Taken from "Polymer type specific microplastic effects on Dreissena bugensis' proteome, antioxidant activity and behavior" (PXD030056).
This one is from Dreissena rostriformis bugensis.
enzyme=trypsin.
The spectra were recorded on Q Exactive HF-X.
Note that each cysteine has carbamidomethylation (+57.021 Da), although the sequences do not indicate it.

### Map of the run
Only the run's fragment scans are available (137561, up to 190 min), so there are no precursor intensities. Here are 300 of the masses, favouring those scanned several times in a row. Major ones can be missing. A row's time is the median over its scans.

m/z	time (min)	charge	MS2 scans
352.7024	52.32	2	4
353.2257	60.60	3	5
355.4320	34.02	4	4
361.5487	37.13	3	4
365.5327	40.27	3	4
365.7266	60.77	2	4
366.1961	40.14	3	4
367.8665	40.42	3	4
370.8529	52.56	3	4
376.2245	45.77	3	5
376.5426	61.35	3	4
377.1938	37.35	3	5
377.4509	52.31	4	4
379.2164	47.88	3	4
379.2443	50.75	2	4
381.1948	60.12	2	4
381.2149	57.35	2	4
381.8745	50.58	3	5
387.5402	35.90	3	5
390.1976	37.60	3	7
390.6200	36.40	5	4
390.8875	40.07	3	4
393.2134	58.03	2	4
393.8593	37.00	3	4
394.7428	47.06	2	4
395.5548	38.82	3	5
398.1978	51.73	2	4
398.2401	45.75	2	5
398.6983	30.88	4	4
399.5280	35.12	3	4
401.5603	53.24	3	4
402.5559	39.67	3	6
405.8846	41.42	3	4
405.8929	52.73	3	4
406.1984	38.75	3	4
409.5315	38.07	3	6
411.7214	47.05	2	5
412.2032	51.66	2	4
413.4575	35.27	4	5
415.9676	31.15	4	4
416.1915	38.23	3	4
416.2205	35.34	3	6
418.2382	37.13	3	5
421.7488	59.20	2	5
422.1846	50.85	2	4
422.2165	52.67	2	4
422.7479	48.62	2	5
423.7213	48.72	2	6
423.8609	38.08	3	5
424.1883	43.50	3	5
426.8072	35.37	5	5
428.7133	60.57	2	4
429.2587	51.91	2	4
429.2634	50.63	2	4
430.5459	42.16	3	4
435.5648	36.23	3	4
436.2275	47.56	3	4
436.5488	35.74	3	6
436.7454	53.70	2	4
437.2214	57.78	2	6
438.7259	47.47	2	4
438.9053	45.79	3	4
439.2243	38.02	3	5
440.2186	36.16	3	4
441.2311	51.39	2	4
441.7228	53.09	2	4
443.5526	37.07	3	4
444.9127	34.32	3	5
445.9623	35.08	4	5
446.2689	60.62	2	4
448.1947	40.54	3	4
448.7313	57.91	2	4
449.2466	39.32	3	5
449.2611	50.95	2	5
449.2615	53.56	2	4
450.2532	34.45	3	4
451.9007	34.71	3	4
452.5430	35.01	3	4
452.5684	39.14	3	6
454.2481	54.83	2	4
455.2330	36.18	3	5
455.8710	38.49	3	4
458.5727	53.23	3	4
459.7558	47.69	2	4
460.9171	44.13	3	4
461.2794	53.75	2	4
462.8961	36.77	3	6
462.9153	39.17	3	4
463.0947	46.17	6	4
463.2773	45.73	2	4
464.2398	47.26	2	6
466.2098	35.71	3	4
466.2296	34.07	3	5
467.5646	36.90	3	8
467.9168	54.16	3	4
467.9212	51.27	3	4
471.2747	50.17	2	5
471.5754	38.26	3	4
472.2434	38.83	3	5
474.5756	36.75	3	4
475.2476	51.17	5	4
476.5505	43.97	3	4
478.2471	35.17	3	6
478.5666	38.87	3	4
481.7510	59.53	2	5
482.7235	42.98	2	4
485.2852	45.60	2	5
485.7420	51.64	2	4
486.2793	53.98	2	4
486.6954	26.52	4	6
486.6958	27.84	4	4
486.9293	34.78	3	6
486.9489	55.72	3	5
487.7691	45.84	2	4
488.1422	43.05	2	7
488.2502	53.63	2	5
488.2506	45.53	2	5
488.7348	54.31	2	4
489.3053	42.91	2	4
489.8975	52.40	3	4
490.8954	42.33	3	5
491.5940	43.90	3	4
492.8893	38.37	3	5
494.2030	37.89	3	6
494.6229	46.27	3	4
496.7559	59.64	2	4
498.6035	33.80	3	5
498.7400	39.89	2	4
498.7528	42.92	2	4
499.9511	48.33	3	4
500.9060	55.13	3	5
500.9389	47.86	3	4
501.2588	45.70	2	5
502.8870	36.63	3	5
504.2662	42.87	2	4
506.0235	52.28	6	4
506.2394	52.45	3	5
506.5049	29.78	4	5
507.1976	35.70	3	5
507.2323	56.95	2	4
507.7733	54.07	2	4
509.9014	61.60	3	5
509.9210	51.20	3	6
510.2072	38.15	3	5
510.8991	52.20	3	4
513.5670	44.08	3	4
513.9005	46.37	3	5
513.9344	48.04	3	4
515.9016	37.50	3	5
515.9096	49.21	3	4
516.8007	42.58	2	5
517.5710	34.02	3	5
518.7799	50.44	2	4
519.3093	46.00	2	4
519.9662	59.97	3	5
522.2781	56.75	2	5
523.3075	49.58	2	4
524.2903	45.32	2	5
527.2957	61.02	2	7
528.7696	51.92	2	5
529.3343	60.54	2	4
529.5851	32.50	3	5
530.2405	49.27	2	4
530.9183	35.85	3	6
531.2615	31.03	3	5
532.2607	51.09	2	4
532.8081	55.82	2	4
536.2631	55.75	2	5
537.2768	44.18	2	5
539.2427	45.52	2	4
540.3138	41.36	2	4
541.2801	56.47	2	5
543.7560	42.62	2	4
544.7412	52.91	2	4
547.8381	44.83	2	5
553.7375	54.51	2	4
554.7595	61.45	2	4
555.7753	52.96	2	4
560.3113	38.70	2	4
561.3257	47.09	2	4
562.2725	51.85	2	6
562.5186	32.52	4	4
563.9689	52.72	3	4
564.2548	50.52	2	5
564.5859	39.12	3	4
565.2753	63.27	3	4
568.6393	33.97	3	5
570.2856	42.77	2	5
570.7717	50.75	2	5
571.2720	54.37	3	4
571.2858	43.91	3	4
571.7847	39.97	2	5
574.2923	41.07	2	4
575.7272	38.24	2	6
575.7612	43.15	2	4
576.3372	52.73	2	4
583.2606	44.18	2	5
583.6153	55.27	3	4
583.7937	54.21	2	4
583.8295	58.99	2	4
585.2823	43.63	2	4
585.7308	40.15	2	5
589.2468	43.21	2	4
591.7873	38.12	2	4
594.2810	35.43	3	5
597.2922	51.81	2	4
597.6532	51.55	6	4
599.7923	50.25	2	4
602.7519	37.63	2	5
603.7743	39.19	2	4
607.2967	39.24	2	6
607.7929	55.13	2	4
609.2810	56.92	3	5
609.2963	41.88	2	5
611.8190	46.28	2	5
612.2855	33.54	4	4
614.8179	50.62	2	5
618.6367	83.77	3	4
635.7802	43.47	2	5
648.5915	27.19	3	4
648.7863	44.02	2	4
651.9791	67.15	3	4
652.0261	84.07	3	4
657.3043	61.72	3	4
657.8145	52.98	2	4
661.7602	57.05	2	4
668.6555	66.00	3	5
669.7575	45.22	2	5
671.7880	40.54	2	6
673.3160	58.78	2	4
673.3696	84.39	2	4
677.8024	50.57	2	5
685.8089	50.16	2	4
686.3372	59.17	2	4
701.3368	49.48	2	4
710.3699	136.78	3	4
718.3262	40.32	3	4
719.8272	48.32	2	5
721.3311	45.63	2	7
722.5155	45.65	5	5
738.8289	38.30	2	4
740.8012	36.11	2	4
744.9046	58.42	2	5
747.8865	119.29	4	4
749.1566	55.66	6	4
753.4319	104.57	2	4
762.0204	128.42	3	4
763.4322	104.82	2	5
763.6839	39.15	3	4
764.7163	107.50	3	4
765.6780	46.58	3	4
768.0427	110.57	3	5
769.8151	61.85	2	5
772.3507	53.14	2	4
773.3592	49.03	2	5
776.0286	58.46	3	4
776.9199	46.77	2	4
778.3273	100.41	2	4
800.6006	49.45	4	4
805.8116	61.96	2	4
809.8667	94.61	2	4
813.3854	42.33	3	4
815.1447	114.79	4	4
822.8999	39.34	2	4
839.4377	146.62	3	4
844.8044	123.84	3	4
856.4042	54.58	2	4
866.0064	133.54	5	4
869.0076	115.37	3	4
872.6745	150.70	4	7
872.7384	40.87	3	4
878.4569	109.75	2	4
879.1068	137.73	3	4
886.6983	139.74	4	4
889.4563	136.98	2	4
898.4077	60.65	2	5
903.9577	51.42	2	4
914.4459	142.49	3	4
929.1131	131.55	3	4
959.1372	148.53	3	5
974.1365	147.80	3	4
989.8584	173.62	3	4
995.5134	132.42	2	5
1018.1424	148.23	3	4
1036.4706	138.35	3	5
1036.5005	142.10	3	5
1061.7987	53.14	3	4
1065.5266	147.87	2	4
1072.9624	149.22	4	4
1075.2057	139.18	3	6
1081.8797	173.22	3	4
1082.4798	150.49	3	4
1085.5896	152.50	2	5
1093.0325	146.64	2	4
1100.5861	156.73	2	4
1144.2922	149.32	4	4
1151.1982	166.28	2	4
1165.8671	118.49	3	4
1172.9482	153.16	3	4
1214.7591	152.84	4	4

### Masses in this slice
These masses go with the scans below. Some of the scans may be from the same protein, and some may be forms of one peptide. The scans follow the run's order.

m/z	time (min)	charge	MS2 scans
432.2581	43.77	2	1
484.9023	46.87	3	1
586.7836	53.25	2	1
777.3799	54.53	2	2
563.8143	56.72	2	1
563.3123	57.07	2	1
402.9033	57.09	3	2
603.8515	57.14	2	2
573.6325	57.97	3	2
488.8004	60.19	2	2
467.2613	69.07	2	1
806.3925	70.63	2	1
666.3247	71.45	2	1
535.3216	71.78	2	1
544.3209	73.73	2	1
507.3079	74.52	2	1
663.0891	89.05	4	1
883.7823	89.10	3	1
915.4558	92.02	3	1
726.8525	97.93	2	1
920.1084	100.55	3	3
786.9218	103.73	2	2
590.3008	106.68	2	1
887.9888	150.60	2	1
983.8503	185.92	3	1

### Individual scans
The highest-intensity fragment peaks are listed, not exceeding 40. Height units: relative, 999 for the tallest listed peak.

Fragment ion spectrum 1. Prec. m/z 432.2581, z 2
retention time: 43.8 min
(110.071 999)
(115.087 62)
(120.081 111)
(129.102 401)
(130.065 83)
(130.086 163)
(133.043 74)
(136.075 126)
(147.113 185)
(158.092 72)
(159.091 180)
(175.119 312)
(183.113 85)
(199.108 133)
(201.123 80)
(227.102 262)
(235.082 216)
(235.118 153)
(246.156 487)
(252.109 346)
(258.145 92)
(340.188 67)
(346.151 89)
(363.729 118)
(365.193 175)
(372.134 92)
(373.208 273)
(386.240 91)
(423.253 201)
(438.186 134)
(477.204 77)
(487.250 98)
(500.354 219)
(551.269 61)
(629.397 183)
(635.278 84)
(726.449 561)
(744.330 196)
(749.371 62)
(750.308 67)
Peak identities: 175.12 (y1) | 500.35 (y4) | 629.40 (y5) | 726.45 (y6) | 363.73 (y6^2) | 235.12 (b2) | 158.09 (y1-17) | 346.15 (b3-18) | 423.25 (prec-18^2) | 340.19 (internal-PEL) | 110.07 (immonium H)
Proposed peptide: HPELLVR
ID confidence: probable, 95%
Protein: Histone H2A (DPMN_026831, A0A9D4LTB6, Dreissena polymorpha)

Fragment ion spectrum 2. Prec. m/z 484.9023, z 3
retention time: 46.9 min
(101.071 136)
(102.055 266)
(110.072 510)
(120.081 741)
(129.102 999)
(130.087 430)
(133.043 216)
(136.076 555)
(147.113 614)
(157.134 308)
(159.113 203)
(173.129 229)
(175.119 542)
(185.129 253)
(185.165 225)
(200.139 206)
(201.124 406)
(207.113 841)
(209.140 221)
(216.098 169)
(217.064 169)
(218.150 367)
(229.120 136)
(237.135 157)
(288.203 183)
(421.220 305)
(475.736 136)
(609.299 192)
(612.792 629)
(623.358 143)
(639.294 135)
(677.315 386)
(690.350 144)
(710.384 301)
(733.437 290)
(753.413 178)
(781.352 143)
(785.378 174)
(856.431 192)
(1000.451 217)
Peak identities: 175.12 (y1) | 612.79 (y10^2) | 677.32 (y11^2) | 229.12 (b2) | 856.43 (b8) | 475.74 (y7-17^2) | 201.12 (a2) | 102.06 (immonium E) | 133.04 (immonium C(cam)) | 136.08 (immonium Y)
Proposed peptide: VEAADRDVYVCR
ID confidence: probable, 90%
Protein: Peroxidasin (DPMN_039541, A0A9D4CW58, Dreissena polymorpha)

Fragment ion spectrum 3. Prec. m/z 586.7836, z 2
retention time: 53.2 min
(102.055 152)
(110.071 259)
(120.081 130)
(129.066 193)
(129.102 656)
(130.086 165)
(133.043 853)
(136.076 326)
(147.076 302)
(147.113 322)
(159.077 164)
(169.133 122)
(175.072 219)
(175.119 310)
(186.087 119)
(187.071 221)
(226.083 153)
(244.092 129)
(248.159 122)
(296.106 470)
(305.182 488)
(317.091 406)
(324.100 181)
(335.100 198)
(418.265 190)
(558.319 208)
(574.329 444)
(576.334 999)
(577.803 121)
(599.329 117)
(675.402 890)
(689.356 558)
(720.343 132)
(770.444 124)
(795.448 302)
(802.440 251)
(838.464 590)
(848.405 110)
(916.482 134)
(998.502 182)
Peak identities: 147.11 (y1) | 248.16 (y2) | 305.18 (y3) | 418.27 (y4) | 576.33 (y6) | 675.40 (y7) | 838.46 (y8) | 998.50 (y9) | 175.07 (b2) | 335.10 (b3) | 129.10 (y1-18) | 130.09 (y1-17) | 558.32 (y6-18) | 317.09 (b3-18) | 147.08 (a2) | 159.08 (internal-GT) | 296.11 (internal-CY-28) | 324.10 (internal-CY) | 133.04 (immonium C(cam)) | 136.08 (immonium Y)
Proposed peptide: SSCYVGTIGTK
ID confidence: confident, 99%
Protein: Poly [ADP-ribose] polymerase (DPMN_005430, A0A9D4RUI0, Dreissena polymorpha)
Looks chimeric with: ADANLDGQITR [z=2] - 175.12 (y1) | 187.07 (b2) | 574.33 (y5) | 689.36 (y6) | 802.44 (y7) | 916.48 (y8)

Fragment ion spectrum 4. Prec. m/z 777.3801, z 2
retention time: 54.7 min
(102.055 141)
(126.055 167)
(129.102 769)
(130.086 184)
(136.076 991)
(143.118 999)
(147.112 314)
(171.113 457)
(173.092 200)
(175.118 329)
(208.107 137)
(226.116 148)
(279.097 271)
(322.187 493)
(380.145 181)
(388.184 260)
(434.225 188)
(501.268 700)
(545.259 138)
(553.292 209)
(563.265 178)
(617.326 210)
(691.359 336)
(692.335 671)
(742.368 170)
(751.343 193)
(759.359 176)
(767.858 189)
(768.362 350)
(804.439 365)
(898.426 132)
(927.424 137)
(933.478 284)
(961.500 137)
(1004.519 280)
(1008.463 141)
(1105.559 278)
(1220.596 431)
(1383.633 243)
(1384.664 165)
Peak identities: no ion series assigned
Proposed peptide: not identified

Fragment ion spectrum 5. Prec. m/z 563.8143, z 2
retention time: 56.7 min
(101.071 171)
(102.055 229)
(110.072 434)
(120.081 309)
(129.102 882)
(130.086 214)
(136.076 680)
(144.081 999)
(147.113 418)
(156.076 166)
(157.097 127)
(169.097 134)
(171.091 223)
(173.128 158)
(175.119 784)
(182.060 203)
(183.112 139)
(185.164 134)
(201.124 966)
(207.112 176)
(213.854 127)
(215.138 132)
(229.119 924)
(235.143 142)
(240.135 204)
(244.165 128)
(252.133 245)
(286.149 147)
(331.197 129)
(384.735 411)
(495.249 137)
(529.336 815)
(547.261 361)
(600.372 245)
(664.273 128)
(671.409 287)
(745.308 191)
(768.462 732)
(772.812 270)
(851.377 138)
Peak identities: 147.11 (y1) | 529.34 (y5) | 600.37 (y6) | 671.41 (y7) | 768.46 (y8) | 384.74 (y8^2) | 229.12 (b2) | 129.10 (y1-18) | 130.09 (y1-17) | 201.12 (a2) | 240.14 (internal-PAA) | 102.06 (immonium E)
Proposed peptide: VEEPAAPATLK selected as M+1
ID confidence: confident, 99%
Protein: Poly [ADP-ribose] polymerase (DPMN_005430, A0A9D4RUI0, Dreissena polymorpha)

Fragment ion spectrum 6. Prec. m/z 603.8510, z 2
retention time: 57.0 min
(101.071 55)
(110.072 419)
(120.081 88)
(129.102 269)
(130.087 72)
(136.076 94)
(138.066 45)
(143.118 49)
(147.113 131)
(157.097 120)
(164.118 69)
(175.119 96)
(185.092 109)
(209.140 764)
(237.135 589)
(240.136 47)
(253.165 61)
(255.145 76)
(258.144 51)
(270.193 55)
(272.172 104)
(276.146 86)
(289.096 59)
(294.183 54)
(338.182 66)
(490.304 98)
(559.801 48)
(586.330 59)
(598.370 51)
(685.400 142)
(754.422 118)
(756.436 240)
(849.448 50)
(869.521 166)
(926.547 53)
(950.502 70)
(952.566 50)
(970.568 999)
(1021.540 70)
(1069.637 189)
Peak identities: 175.12 (y1) | 272.17 (y2) | 598.37 (y6) | 685.40 (y7) | 756.44 (y8) | 869.52 (y9) | 970.57 (y10) | 1069.64 (y11) | 237.14 (b2) | 338.18 (b3) | 255.15 (y2-17) | 952.57 (y10-18) | 209.14 (a2) | 129.10 (internal-GV-28) | 157.10 (internal-GV) | 110.07 (immonium H)
Proposed peptide: HVTIASGGVIPR
ID confidence: confident, 99%
Protein: Histone H2A (DPMN_026831, A0A9D4LTB6, Dreissena polymorpha)

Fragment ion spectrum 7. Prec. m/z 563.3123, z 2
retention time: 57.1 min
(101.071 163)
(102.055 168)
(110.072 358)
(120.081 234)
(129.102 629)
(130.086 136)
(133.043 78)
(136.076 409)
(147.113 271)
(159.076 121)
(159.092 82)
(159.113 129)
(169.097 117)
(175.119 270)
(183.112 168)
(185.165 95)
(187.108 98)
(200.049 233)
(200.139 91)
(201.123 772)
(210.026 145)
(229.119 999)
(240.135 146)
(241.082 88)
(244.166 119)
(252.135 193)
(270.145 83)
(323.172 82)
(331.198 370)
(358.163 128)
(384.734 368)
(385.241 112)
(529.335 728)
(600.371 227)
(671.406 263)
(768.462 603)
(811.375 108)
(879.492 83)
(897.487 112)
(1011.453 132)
Peak identities: 147.11 (y1) | 529.34 (y5) | 600.37 (y6) | 671.41 (y7) | 768.46 (y8) | 384.73 (y8^2) | 229.12 (b2) | 358.16 (b3) | 129.10 (y1-18) | 130.09 (y1-17) | 879.49 (y9-18) | 201.12 (a2) | 169.10 (internal-PA) | 240.14 (internal-PAA) | 252.14 (internal-PAT-18) | 270.15 (internal-PAT) | 102.06 (immonium E)
Proposed peptide: VEEPAAPATLK
ID confidence: confident, 99%
Protein: Poly [ADP-ribose] polymerase (DPMN_005430, A0A9D4RUI0, Dreissena polymorpha)

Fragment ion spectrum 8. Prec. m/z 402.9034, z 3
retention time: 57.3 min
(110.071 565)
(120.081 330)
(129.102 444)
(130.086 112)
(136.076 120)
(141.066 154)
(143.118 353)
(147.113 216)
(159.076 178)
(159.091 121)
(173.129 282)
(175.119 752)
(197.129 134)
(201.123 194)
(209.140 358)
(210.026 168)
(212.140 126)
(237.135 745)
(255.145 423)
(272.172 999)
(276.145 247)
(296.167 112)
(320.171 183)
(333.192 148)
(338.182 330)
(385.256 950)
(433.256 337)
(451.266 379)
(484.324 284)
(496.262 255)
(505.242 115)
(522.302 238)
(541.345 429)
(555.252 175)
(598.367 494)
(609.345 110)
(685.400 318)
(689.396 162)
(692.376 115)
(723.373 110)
The same neutral mass as scan 6, at another charge and at about the same time. Recurring here: that scan's b2, b3, y1, y2, y6 and y7.
Peak identities: 175.12 (y1) | 272.17 (y2) | 385.26 (y3) | 484.32 (y4) | 541.35 (y5) | 598.37 (y6) | 685.40 (y7) | 237.14 (b2) | 338.18 (b3) | 451.27 (b4) | 522.30 (b5) | 723.37 (b8) | 255.15 (y2-17) | 320.17 (b3-18) | 433.26 (b4-18) | 296.17 (b6-18^2) | 209.14 (a2) | 141.07 (internal-AS-18) | 159.08 (internal-AS) | 173.13 (internal-VT-28) | 201.12 (internal-VT) | 110.07 (immonium H)
Proposed peptide: HVTIASGGVIPR
ID confidence: confident, 99%
Protein: Histone H2A (DPMN_026831, A0A9D4LTB6, Dreissena polymorpha)

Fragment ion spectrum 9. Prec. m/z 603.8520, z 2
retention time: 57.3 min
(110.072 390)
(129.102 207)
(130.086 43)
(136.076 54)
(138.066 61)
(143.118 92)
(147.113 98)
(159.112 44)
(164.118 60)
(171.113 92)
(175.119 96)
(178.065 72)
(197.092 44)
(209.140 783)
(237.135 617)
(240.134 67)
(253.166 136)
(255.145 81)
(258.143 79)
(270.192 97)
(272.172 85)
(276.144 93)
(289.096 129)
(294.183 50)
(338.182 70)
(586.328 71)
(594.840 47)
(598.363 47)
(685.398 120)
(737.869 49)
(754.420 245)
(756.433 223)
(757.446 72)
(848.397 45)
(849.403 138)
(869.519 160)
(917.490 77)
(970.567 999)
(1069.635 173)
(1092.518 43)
Same neutral mass as scan 8, at another charge and at about the same time. The peaks in common include scan 8's b2, b3, y1, y2, y6 and y7.
Peak identities: 175.12 (y1) | 272.17 (y2) | 598.36 (y6) | 685.40 (y7) | 756.43 (y8) | 869.52 (y9) | 970.57 (y10) | 1069.64 (y11) | 237.14 (b2) | 338.18 (b3) | 255.15 (y2-17) | 209.14 (a2) | 594.84 (prec-18^2) | 110.07 (immonium H)
Proposed peptide: HVTIASGGVIPR
ID confidence: confident, 99%
Protein: Histone H2A (DPMN_026831, A0A9D4LTB6, Dreissena polymorpha)

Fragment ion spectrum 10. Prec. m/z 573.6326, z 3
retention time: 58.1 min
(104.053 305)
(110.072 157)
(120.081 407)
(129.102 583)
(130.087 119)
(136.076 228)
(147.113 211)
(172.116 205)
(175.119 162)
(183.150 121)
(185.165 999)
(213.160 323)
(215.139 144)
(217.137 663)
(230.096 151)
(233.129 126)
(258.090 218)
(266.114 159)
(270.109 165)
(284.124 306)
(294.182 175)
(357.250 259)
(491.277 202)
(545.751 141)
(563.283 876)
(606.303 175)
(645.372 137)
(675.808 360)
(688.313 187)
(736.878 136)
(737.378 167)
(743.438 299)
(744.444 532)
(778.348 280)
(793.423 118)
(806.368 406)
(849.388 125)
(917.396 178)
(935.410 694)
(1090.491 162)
Peak identities: no ion series assigned
Proposed peptide: not identified
A peptide near this m/z would explain some peaks: IPCPYGPSAGDDGMRK [z=3] - 147.11 (y1) | 491.28 (y4) | 606.30 (y5) | 688.31 (b6) | 778.35 (y7) | 849.39 (y8) | 1090.49 (y11)

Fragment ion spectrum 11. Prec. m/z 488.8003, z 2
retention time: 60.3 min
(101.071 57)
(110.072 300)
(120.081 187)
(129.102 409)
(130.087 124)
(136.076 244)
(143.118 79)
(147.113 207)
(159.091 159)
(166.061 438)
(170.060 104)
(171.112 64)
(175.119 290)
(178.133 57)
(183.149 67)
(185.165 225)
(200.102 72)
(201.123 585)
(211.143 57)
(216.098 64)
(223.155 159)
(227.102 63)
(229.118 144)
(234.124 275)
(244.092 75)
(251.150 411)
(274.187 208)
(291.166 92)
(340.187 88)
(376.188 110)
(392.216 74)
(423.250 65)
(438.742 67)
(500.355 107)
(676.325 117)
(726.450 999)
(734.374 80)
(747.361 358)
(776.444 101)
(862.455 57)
Against scan 1, the neutral mass is about 113.08 Da heavier. Shared peaks include scan 1's y1, y4 and y6.
Peak identities: 175.12 (y1) | 274.19 (y2) | 500.36 (y4) | 726.45 (y6) | 251.15 (b2) | 423.25 (y7-18^2) | 223.16 (a2) | 340.19 (internal-PEL) | 110.07 (immonium H)
Proposed peptide: IHPELLVR
ID confidence: possible, 60%
Other contenders: something unlisted [possible, 40%]
Protein: Histone H2A (DPMN_026831, A0A9D4LTB6, Dreissena polymorpha), if the peptide is right

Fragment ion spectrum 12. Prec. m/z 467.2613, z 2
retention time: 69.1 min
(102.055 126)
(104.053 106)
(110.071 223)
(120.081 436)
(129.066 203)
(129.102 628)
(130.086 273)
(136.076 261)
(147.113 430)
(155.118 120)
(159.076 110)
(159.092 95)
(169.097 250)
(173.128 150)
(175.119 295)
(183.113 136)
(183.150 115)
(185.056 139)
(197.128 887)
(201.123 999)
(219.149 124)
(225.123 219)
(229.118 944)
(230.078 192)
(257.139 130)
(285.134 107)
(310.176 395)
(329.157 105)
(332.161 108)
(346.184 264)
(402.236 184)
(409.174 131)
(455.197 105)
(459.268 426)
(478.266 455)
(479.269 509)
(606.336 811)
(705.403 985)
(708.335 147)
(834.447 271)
Peak identities: 175.12 (y1) | 346.18 (y3) | 459.27 (y4) | 606.34 (y5) | 705.40 (y6) | 834.45 (y7) | 229.12 (b2) | 329.16 (y3-17) | 310.18 (b3-18) | 201.12 (a2) | 102.06 (immonium E) | 120.08 (immonium F)
Proposed peptide: VEVFLNGR
ID confidence: confident, 99%
Protein: SRCR domain-containing protein (DPMN_012362, A0A9D4S2N5, Dreissena polymorpha)

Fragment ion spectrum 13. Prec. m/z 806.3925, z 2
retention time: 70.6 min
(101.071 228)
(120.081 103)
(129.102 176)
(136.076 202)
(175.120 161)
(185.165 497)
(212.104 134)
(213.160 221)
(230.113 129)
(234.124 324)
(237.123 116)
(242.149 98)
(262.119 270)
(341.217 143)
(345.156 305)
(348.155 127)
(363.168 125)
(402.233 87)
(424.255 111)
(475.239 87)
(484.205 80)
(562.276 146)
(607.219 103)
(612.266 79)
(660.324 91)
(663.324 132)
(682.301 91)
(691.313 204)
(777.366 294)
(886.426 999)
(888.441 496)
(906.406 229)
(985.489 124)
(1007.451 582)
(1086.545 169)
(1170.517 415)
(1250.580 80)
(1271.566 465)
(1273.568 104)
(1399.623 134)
Peak identities: 175.12 (y1) | 475.24 (y4) | 562.28 (y5) | 663.32 (y6) | 777.37 (y7) | 906.41 (y8) | 1007.45 (y9) | 1170.52 (y10) | 1271.57 (y11) | 1399.62 (y12) | 213.16 (b2) | 341.22 (b3) | 691.31 (y12-18^2) | 424.26 (b4-18) | 185.17 (a2) | 212.10 (internal-QT-18) | 230.11 (internal-QT) | 242.15 (internal-IQ) | 101.07 (immonium Q) | 136.08 (immonium Y)
Proposed peptide: VIQTYTENTSGGWR
ID confidence: confident, 99%
Protein: Poly [ADP-ribose] polymerase (DPMN_005430, A0A9D4RUI0, Dreissena polymorpha)

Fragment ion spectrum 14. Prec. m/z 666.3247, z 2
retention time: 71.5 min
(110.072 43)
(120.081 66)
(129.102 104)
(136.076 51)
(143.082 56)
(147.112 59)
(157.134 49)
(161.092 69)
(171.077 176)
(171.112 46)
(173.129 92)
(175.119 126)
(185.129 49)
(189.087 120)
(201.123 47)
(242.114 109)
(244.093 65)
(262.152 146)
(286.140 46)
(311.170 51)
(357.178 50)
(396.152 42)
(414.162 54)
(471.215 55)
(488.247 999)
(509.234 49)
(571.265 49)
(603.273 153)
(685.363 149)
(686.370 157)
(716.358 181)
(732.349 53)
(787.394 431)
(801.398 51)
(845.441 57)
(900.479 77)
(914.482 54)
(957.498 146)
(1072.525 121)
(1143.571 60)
Peak identities: 175.12 (y1) | 262.15 (y2) | 488.25 (y4) | 603.27 (y5) | 716.36 (y6) | 787.39 (y7) | 900.48 (y8) | 957.50 (y9) | 1072.53 (y10) | 1143.57 (y11) | 189.09 (b2) | 471.22 (y4-17) | 171.08 (b2-18) | 242.11 (b3-18) | 414.16 (b5-18) | 161.09 (a2) | 157.13 (internal-LA-28) | 171.11 (internal-GL) | 185.13 (internal-LA) | 244.09 (internal-ADG) | 286.14 (internal-DGL) | 357.18 (internal-ADGL)
Proposed peptide: STADGLAIDPESR
ID confidence: confident, 99%
Protein: SRCR domain-containing protein (DPMN_012362, A0A9D4S2N5, Dreissena polymorpha)

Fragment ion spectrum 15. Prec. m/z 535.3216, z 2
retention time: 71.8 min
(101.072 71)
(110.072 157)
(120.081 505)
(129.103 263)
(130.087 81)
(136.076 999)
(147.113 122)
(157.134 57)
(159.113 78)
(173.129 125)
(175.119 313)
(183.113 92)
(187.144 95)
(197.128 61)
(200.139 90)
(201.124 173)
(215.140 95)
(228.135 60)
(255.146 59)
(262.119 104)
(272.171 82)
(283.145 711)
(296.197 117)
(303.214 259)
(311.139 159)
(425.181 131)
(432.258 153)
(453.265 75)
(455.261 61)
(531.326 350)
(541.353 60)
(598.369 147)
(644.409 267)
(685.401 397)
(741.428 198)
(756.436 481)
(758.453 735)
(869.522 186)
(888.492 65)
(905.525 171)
Relative to scan 6, this peptide measures about 137.06 Da lighter. Shared peaks include scan 6's y1, y2, y6, y8 and y9. Shifted by that mass: scan 6's b3 to 201.12 (b2 here).
Peak identities: 175.12 (y1) | 272.17 (y2) | 541.35 (y5) | 598.37 (y6) | 756.44 (y8) | 869.52 (y9) | 201.12 (b2) | 255.15 (y2-17) | 183.11 (b2-18) | 296.20 (b3-18) | 173.13 (a2)
Proposed peptide: VTIASGGVIPR
ID confidence: confident, 99%
Protein: Histone H2A (DPMN_026831, A0A9D4LTB6, Dreissena polymorpha)

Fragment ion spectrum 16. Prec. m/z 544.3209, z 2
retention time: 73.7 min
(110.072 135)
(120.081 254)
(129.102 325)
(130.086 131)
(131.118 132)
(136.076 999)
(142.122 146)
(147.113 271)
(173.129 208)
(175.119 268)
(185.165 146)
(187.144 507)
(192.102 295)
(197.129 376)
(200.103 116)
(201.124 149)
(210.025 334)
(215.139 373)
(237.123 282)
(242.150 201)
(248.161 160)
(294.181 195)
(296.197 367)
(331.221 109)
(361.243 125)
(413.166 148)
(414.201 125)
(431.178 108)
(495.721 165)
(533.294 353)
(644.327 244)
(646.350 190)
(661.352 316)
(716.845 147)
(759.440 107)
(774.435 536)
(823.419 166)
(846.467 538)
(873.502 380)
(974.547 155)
Peak identities: 147.11 (y1) | 248.16 (y2) | 361.24 (y3) | 533.29 (y5) | 661.35 (y6) | 774.44 (y7) | 873.50 (y8) | 974.55 (y9) | 215.14 (b2) | 129.10 (y1-18) | 130.09 (y1-17) | 644.33 (y6-17) | 197.13 (b2-18) | 296.20 (b3-18) | 187.14 (a2) | 173.13 (internal-TV-28) | 201.12 (internal-TV) | 242.15 (internal-LQ) | 414.20 (internal-LQGD)
Proposed peptide: LTVLQGDITK
ID confidence: confident, 99%
Protein: Histone H2A (DPMN_026831, A0A9D4LTB6, Dreissena polymorpha)

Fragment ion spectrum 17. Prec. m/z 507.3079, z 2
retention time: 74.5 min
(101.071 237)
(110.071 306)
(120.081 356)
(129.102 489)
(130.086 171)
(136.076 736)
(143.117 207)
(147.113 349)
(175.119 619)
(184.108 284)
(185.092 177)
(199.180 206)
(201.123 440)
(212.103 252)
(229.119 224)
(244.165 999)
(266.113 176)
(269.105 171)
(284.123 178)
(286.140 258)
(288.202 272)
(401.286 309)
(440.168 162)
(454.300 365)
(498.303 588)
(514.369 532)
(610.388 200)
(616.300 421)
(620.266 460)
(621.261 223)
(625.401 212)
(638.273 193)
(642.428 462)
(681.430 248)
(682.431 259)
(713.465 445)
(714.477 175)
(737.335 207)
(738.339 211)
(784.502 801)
Peak identities: 175.12 (y1) | 288.20 (y2) | 401.29 (y3) | 514.37 (y4) | 642.43 (y5) | 713.47 (y6) | 784.50 (y7) | 625.40 (y5-17) | 212.10 (b2-18) | 284.12 (b3-17) | 101.07 (a1) | 498.30 (prec-18^2)
Proposed peptide: QTAAQLILR
ID confidence: confident, 99%
Protein: Histone H2A (DPMN_026831, A0A9D4LTB6, Dreissena polymorpha)
Looks chimeric with: MHGGGPTVVAGVPLPK [z=3] - 147.11 (y1) | 244.17 (y2) | 269.11 (b2) | 440.17 (b5) | 454.30 (y4) | 610.39 (y6) | 638.27 (b7) | 681.43 (y7) | 737.34 (b8)

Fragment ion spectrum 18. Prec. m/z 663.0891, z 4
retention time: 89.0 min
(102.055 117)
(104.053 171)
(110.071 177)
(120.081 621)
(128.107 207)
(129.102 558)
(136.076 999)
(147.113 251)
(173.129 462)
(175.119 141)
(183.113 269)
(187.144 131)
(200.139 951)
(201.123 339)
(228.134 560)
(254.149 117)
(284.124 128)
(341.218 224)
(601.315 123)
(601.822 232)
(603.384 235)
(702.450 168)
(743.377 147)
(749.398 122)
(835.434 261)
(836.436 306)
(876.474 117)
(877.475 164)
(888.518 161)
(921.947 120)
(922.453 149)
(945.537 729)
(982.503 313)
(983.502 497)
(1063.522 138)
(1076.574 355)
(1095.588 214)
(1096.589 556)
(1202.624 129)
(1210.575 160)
Peak identities: 147.11 (y1) | 603.38 (y6) | 702.45 (y7) | 888.52 (y9) | 945.54 (y10) | 1076.57 (y11) | 921.95 (y18^2) | 201.12 (b2) | 129.10 (y1-18) | 183.11 (b2-18) | 254.15 (b3-18) | 173.13 (a2) | 102.06 (immonium E) | 104.05 (immonium M) | 110.07 (immonium H) | 120.08 (immonium F) | 136.08 (immonium Y) | 922.45 (y18^2 isotope)
Proposed peptide: VTADAIVHPTGSNFYMGGEVGSAIKK
ID confidence: probable, 90%
Protein: Histone H2A (DPMN_026831, A0A9D4LTB6, Dreissena polymorpha)

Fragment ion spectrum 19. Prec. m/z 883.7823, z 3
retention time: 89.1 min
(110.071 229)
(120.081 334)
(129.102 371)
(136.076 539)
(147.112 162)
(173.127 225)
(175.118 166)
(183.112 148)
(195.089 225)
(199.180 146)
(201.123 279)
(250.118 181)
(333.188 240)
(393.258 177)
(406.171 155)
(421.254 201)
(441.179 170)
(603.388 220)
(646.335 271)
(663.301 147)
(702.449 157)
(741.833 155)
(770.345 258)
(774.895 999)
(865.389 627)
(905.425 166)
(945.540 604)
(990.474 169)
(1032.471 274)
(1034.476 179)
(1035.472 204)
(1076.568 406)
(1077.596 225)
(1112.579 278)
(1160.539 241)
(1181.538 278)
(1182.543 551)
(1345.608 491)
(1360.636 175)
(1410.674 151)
Same neutral mass as scan 18, in a different charge state and at about the same time. The peaks in common include that scan's b2, y1, y6, y7, y10 and y11.
Peak identities: 147.11 (y1) | 603.39 (y6) | 702.45 (y7) | 945.54 (y10) | 1076.57 (y11) | 990.47 (y19^2) | 201.12 (b2) | 1410.67 (b14) | 129.10 (y1-18) | 183.11 (b2-18) | 173.13 (a2) | 406.17 (internal-GSNF) | 421.25 (internal-AIVH) | 110.07 (immonium H) | 120.08 (immonium F) | 136.08 (immonium Y)
Proposed peptide: VTADAIVHPTGSNFYMGGEVGSAIKK
ID confidence: probable, 90%
Protein: Histone H2A (DPMN_026831, A0A9D4LTB6, Dreissena polymorpha)

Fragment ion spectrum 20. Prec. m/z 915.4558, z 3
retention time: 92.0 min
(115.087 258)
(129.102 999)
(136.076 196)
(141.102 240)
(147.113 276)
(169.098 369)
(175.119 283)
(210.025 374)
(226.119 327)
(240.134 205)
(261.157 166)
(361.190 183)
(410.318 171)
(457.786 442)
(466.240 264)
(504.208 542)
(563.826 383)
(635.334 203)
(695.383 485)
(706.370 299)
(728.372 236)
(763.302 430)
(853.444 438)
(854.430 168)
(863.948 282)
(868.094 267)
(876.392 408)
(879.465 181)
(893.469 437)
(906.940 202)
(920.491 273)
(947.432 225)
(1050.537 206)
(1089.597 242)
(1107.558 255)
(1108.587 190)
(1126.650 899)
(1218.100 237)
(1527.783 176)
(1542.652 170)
Peak identities: 147.11 (y1) | 457.79 (y8^2) | 1126.65 (y10) | 563.83 (y10^2) | 1527.78 (y14) | 863.95 (y16^2) | 920.49 (y17^2) | 1107.56 (y20^2) | 868.09 (y24^3) | 240.13 (b3) | 129.10 (y1-18) | 115.09 (a2) | 226.12 (internal-PAG) | 504.21 (internal-PAGYD) | 136.08 (immonium Y)
Proposed peptide: AAPAGYDCVIAQGNTEPDPVK[+14.0157]NTTLK
ID confidence: unlikely, 25%
Other contenders: AAPAGYDCVIAQGNTEPD[+14.0157]PVKNTTLK [unlikely, 10%]; something unlisted [likely, 65%]
These differ only in where the modification sits.
Protein: Poly [ADP-ribose] polymerase (DPMN_005430, A0A9D4RUI0, Dreissena polymorpha), if the peptide is right

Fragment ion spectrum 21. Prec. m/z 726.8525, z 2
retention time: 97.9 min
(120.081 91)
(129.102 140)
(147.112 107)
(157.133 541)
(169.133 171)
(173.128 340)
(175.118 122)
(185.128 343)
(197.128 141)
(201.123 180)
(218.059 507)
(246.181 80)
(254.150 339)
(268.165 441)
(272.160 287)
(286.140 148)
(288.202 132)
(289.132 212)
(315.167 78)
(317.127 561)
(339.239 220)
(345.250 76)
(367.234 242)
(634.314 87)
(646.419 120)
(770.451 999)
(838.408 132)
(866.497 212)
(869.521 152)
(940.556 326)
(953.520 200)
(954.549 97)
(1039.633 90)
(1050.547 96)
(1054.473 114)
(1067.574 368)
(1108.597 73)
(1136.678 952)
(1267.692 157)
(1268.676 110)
Peak identities: 175.12 (y1) | 288.20 (y2) | 634.31 (y6) | 838.41 (y8) | 1054.47 (y10) | 286.14 (b3) | 120.08 (immonium F)
Proposed peptide: LGDLTDGFSGSDLR
ID confidence: probable, 90%
Protein: AAA+ ATPase domain-containing protein (DPMN_035646, A0A9D4RN66, Dreissena polymorpha)
Looks chimeric with: CGVPVAVPALTVNR [z=2] - 218.06 (b2) | 317.13 (b3) | 770.45 (y7) | 869.52 (y8) | 940.56 (y9) | 1136.68 (y11)

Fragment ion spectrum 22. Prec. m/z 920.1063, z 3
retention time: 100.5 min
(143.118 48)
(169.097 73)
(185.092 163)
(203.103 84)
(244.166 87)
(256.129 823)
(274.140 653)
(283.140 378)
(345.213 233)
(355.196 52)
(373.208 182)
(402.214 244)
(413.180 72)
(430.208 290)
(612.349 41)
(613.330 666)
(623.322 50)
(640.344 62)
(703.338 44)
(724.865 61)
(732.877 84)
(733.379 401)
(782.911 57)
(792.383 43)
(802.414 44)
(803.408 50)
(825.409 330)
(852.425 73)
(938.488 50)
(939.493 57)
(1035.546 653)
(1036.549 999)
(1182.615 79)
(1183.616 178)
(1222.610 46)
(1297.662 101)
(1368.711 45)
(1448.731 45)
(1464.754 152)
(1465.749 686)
Peak identities: 612.35 (b5)
Proposed peptide: YVIHVNSPGWNSPNCQQMLDTAVK
ID confidence: possible, 50%
Other contenders: something unlisted [possible, 50%]
Protein: Histone H2A (DPMN_026831, A0A9D4LTB6, Dreissena polymorpha), if the peptide is right

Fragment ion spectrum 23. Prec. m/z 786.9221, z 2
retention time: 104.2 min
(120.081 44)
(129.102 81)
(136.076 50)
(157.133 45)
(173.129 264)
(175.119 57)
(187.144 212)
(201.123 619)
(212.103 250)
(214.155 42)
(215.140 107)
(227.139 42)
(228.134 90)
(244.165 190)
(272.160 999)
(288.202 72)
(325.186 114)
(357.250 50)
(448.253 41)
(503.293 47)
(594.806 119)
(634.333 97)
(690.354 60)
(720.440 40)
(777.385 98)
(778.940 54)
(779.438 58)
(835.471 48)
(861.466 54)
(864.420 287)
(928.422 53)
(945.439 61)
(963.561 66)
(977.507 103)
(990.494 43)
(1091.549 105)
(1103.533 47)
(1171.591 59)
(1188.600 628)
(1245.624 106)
Peak identities: 244.17 (y2) | 448.25 (y4) | 690.35 (y7) | 777.39 (y8) | 864.42 (y9) | 977.51 (y10) | 1091.55 (y11) | 1188.60 (y12) | 594.81 (y12^2) | 201.12 (b2) | 272.16 (b3) | 129.10 (y1-18) | 227.14 (y2-17) | 173.13 (a2) | 212.10 (internal-PN) | 228.13 (internal-NI) | 325.19 (internal-LPN) | 120.08 (immonium F)
Proposed peptide: SIALPNISSGNAGFPK
ID confidence: confident, 99%
Protein: Histone H2A (DPMN_026831, A0A9D4LTB6, Dreissena polymorpha)

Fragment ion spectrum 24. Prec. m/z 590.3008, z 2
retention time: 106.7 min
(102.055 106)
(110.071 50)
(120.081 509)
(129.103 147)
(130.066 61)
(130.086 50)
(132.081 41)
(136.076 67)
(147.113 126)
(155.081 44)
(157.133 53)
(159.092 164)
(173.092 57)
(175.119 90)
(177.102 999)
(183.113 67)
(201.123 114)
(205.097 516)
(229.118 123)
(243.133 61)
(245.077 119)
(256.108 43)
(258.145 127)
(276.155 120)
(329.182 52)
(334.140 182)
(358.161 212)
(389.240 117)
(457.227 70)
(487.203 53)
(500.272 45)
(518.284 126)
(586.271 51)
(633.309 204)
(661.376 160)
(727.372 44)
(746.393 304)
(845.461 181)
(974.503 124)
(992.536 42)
Peak identities: 147.11 (y1) | 276.16 (y2) | 389.24 (y3) | 518.28 (y4) | 633.31 (y5) | 746.39 (y6) | 845.46 (y7) | 974.50 (y8) | 205.10 (b2) | 334.14 (b3) | 129.10 (y1-18) | 130.09 (y1-17) | 258.15 (y2-18) | 500.27 (y4-18) | 177.10 (a2) | 201.12 (internal-EV-28) | 229.12 (internal-EV) | 243.13 (internal-EI) | 245.08 (internal-DE) | 358.16 (internal-LDE) | 457.23 (internal-EVLD) | 487.20 (internal-DEIE) | 102.06 (immonium E) | 120.08 (immonium F)
Proposed peptide: GFEVLDEIEK selected as M+1
ID confidence: confident, 99%
Protein: Poly [ADP-ribose] polymerase (DPMN_005430, A0A9D4RUI0, Dreissena polymorpha)

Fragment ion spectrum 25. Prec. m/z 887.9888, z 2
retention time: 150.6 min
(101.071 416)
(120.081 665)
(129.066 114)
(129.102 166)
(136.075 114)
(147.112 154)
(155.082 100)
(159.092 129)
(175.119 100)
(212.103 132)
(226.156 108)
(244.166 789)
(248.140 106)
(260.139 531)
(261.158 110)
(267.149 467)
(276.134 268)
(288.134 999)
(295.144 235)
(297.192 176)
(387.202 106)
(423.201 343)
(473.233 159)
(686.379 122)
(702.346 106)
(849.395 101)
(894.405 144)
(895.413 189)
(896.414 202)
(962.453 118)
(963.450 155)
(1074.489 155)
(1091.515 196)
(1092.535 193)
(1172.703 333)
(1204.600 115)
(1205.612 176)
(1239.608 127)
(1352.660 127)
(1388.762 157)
Peak identities: 147.11 (y1) | 261.16 (y2) | 1172.70 (y10) | 1388.76 (y12) | 288.13 (b2) | 387.20 (b3) | 129.10 (y1-18) | 686.38 (y12-17^2) | 260.14 (a2) | 101.07 (immonium Q) | 120.08 (immonium F) | 159.09 (immonium W)
Proposed peptide: TWVSEPVFTLQLLNK
ID confidence: probable, 90%
Protein: AB hydrolase-1 domain-containing protein (DPMN_151802, A0A9D4FJ73, Dreissena polymorpha)

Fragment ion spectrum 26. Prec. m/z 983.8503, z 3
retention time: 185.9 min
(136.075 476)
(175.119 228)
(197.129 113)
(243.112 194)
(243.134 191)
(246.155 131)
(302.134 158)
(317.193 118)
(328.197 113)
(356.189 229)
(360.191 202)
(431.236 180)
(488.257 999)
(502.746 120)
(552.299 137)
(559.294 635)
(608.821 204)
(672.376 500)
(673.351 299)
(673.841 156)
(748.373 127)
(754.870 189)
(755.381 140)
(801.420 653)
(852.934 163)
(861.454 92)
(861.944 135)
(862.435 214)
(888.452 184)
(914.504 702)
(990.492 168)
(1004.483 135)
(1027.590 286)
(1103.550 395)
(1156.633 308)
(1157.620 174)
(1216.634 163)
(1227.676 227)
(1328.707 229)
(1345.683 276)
Peak identities: 175.12 (y1) | 246.16 (y2) | 317.19 (y3) | 431.24 (y4) | 488.26 (y5) | 559.29 (y6) | 672.38 (y7) | 801.42 (y8) | 914.50 (y9) | 1027.59 (y10) | 1156.63 (y11) | 1227.68 (y12) | 1328.71 (y13) | 356.19 (b5) | 1004.48 (b11) | 1103.55 (b12) | 1216.63 (b13) | 1345.68 (b14) | 328.20 (a5) | 197.13 (internal-PV) | 243.13 (internal-IE) | 302.13 (internal-TAE) | 360.19 (internal-PVY) | 136.08 (immonium Y)
Proposed peptide: IGGGAPVYM[+15.9949]AAVIEYLTAEILELAGNAAR
ID confidence: confident, 99%
Protein: Histone H2A (DPMN_026831, A0A9D4LTB6, Dreissena polymorpha)

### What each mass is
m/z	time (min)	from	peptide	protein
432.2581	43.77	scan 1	HPELLVR	Histone H2A (A0A9D4LTB6)
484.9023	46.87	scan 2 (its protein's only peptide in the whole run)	VEAADRDVYVCR	Peroxidasin (A0A9D4CW58) (rests on one peptide)
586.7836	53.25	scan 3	SSCYVGTIGTK	Poly [ADP-ribose] polymerase (A0A9D4RUI0)
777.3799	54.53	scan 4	unknown	-
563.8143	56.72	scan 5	VEEPAAPATLK selected as M+1	Poly [ADP-ribose] polymerase (A0A9D4RUI0)
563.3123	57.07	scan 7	VEEPAAPATLK	Poly [ADP-ribose] polymerase (A0A9D4RUI0)
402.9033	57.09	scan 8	HVTIASGGVIPR	Histone H2A (A0A9D4LTB6)
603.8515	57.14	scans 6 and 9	HVTIASGGVIPR	Histone H2A (A0A9D4LTB6)
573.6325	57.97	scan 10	unknown	-
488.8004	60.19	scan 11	IHPELLVR (uncertain)	Histone H2A (A0A9D4LTB6), if the peptide is right
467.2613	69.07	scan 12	VEVFLNGR	SRCR domain-containing protein (A0A9D4S2N5)
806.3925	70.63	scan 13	VIQTYTENTSGGWR	Poly [ADP-ribose] polymerase (A0A9D4RUI0)
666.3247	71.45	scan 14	STADGLAIDPESR	SRCR domain-containing protein (A0A9D4S2N5)
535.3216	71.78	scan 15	VTIASGGVIPR	Histone H2A (A0A9D4LTB6)
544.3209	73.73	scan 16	LTVLQGDITK	Histone H2A (A0A9D4LTB6)
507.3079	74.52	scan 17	QTAAQLILR	Histone H2A (A0A9D4LTB6)
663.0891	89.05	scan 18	VTADAIVHPTGSNFYMGGEVGSAIKK	Histone H2A (A0A9D4LTB6)
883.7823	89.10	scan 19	VTADAIVHPTGSNFYMGGEVGSAIKK	Histone H2A (A0A9D4LTB6)
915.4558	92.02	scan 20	AAPAGYDCVIAQGNTEPDPVK[+14.0157]NTTLK (only a guess)	Poly [ADP-ribose] polymerase (A0A9D4RUI0), if the peptide is right
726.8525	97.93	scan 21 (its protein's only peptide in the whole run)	LGDLTDGFSGSDLR	AAA+ ATPase domain-containing protein (A0A9D4RN66) (rests on one peptide)
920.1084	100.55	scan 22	YVIHVNSPGWNSPNCQQMLDTAVK (uncertain)	Histone H2A (A0A9D4LTB6), if the peptide is right
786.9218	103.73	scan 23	SIALPNISSGNAGFPK	Histone H2A (A0A9D4LTB6)
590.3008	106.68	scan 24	GFEVLDEIEK selected as M+1	Poly [ADP-ribose] polymerase (A0A9D4RUI0)
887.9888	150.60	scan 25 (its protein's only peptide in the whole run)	TWVSEPVFTLQLLNK	AB hydrolase-1 domain-containing protein (A0A9D4FJ73) (rests on one peptide)
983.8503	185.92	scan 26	IGGGAPVYM[+15.9949]AAVIEYLTAEILELAGNAAR	Histone H2A (A0A9D4LTB6)

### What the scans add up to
- Scans 1, 6, 8, 9, 15, 16, 17, 18, 19, 23 and 26: 8 peptides of Histone H2A (DPMN_026831, A0A9D4LTB6, Dreissena polymorpha). These scans cover residues 41-69, 97-108, 110-116, 199-234 and 307-331 of its 370 residues. Scans 11 and 22 may belong here too.
- Scans 3, 5, 7, 13 and 24: 4 peptides of Poly [ADP-ribose] polymerase (DPMN_005430, A0A9D4RUI0, Dreissena polymorpha). These scans cover residues 21-31, 229-238, 339-352 and 423-433 of its 530 residues. Scan 20 may belong here too.
- Scans 12 and 14: 2 peptides of SRCR domain-containing protein (DPMN_012362, A0A9D4S2N5, Dreissena polymorpha). These scans cover residues 195-207 and 551-558 of its 754 residues.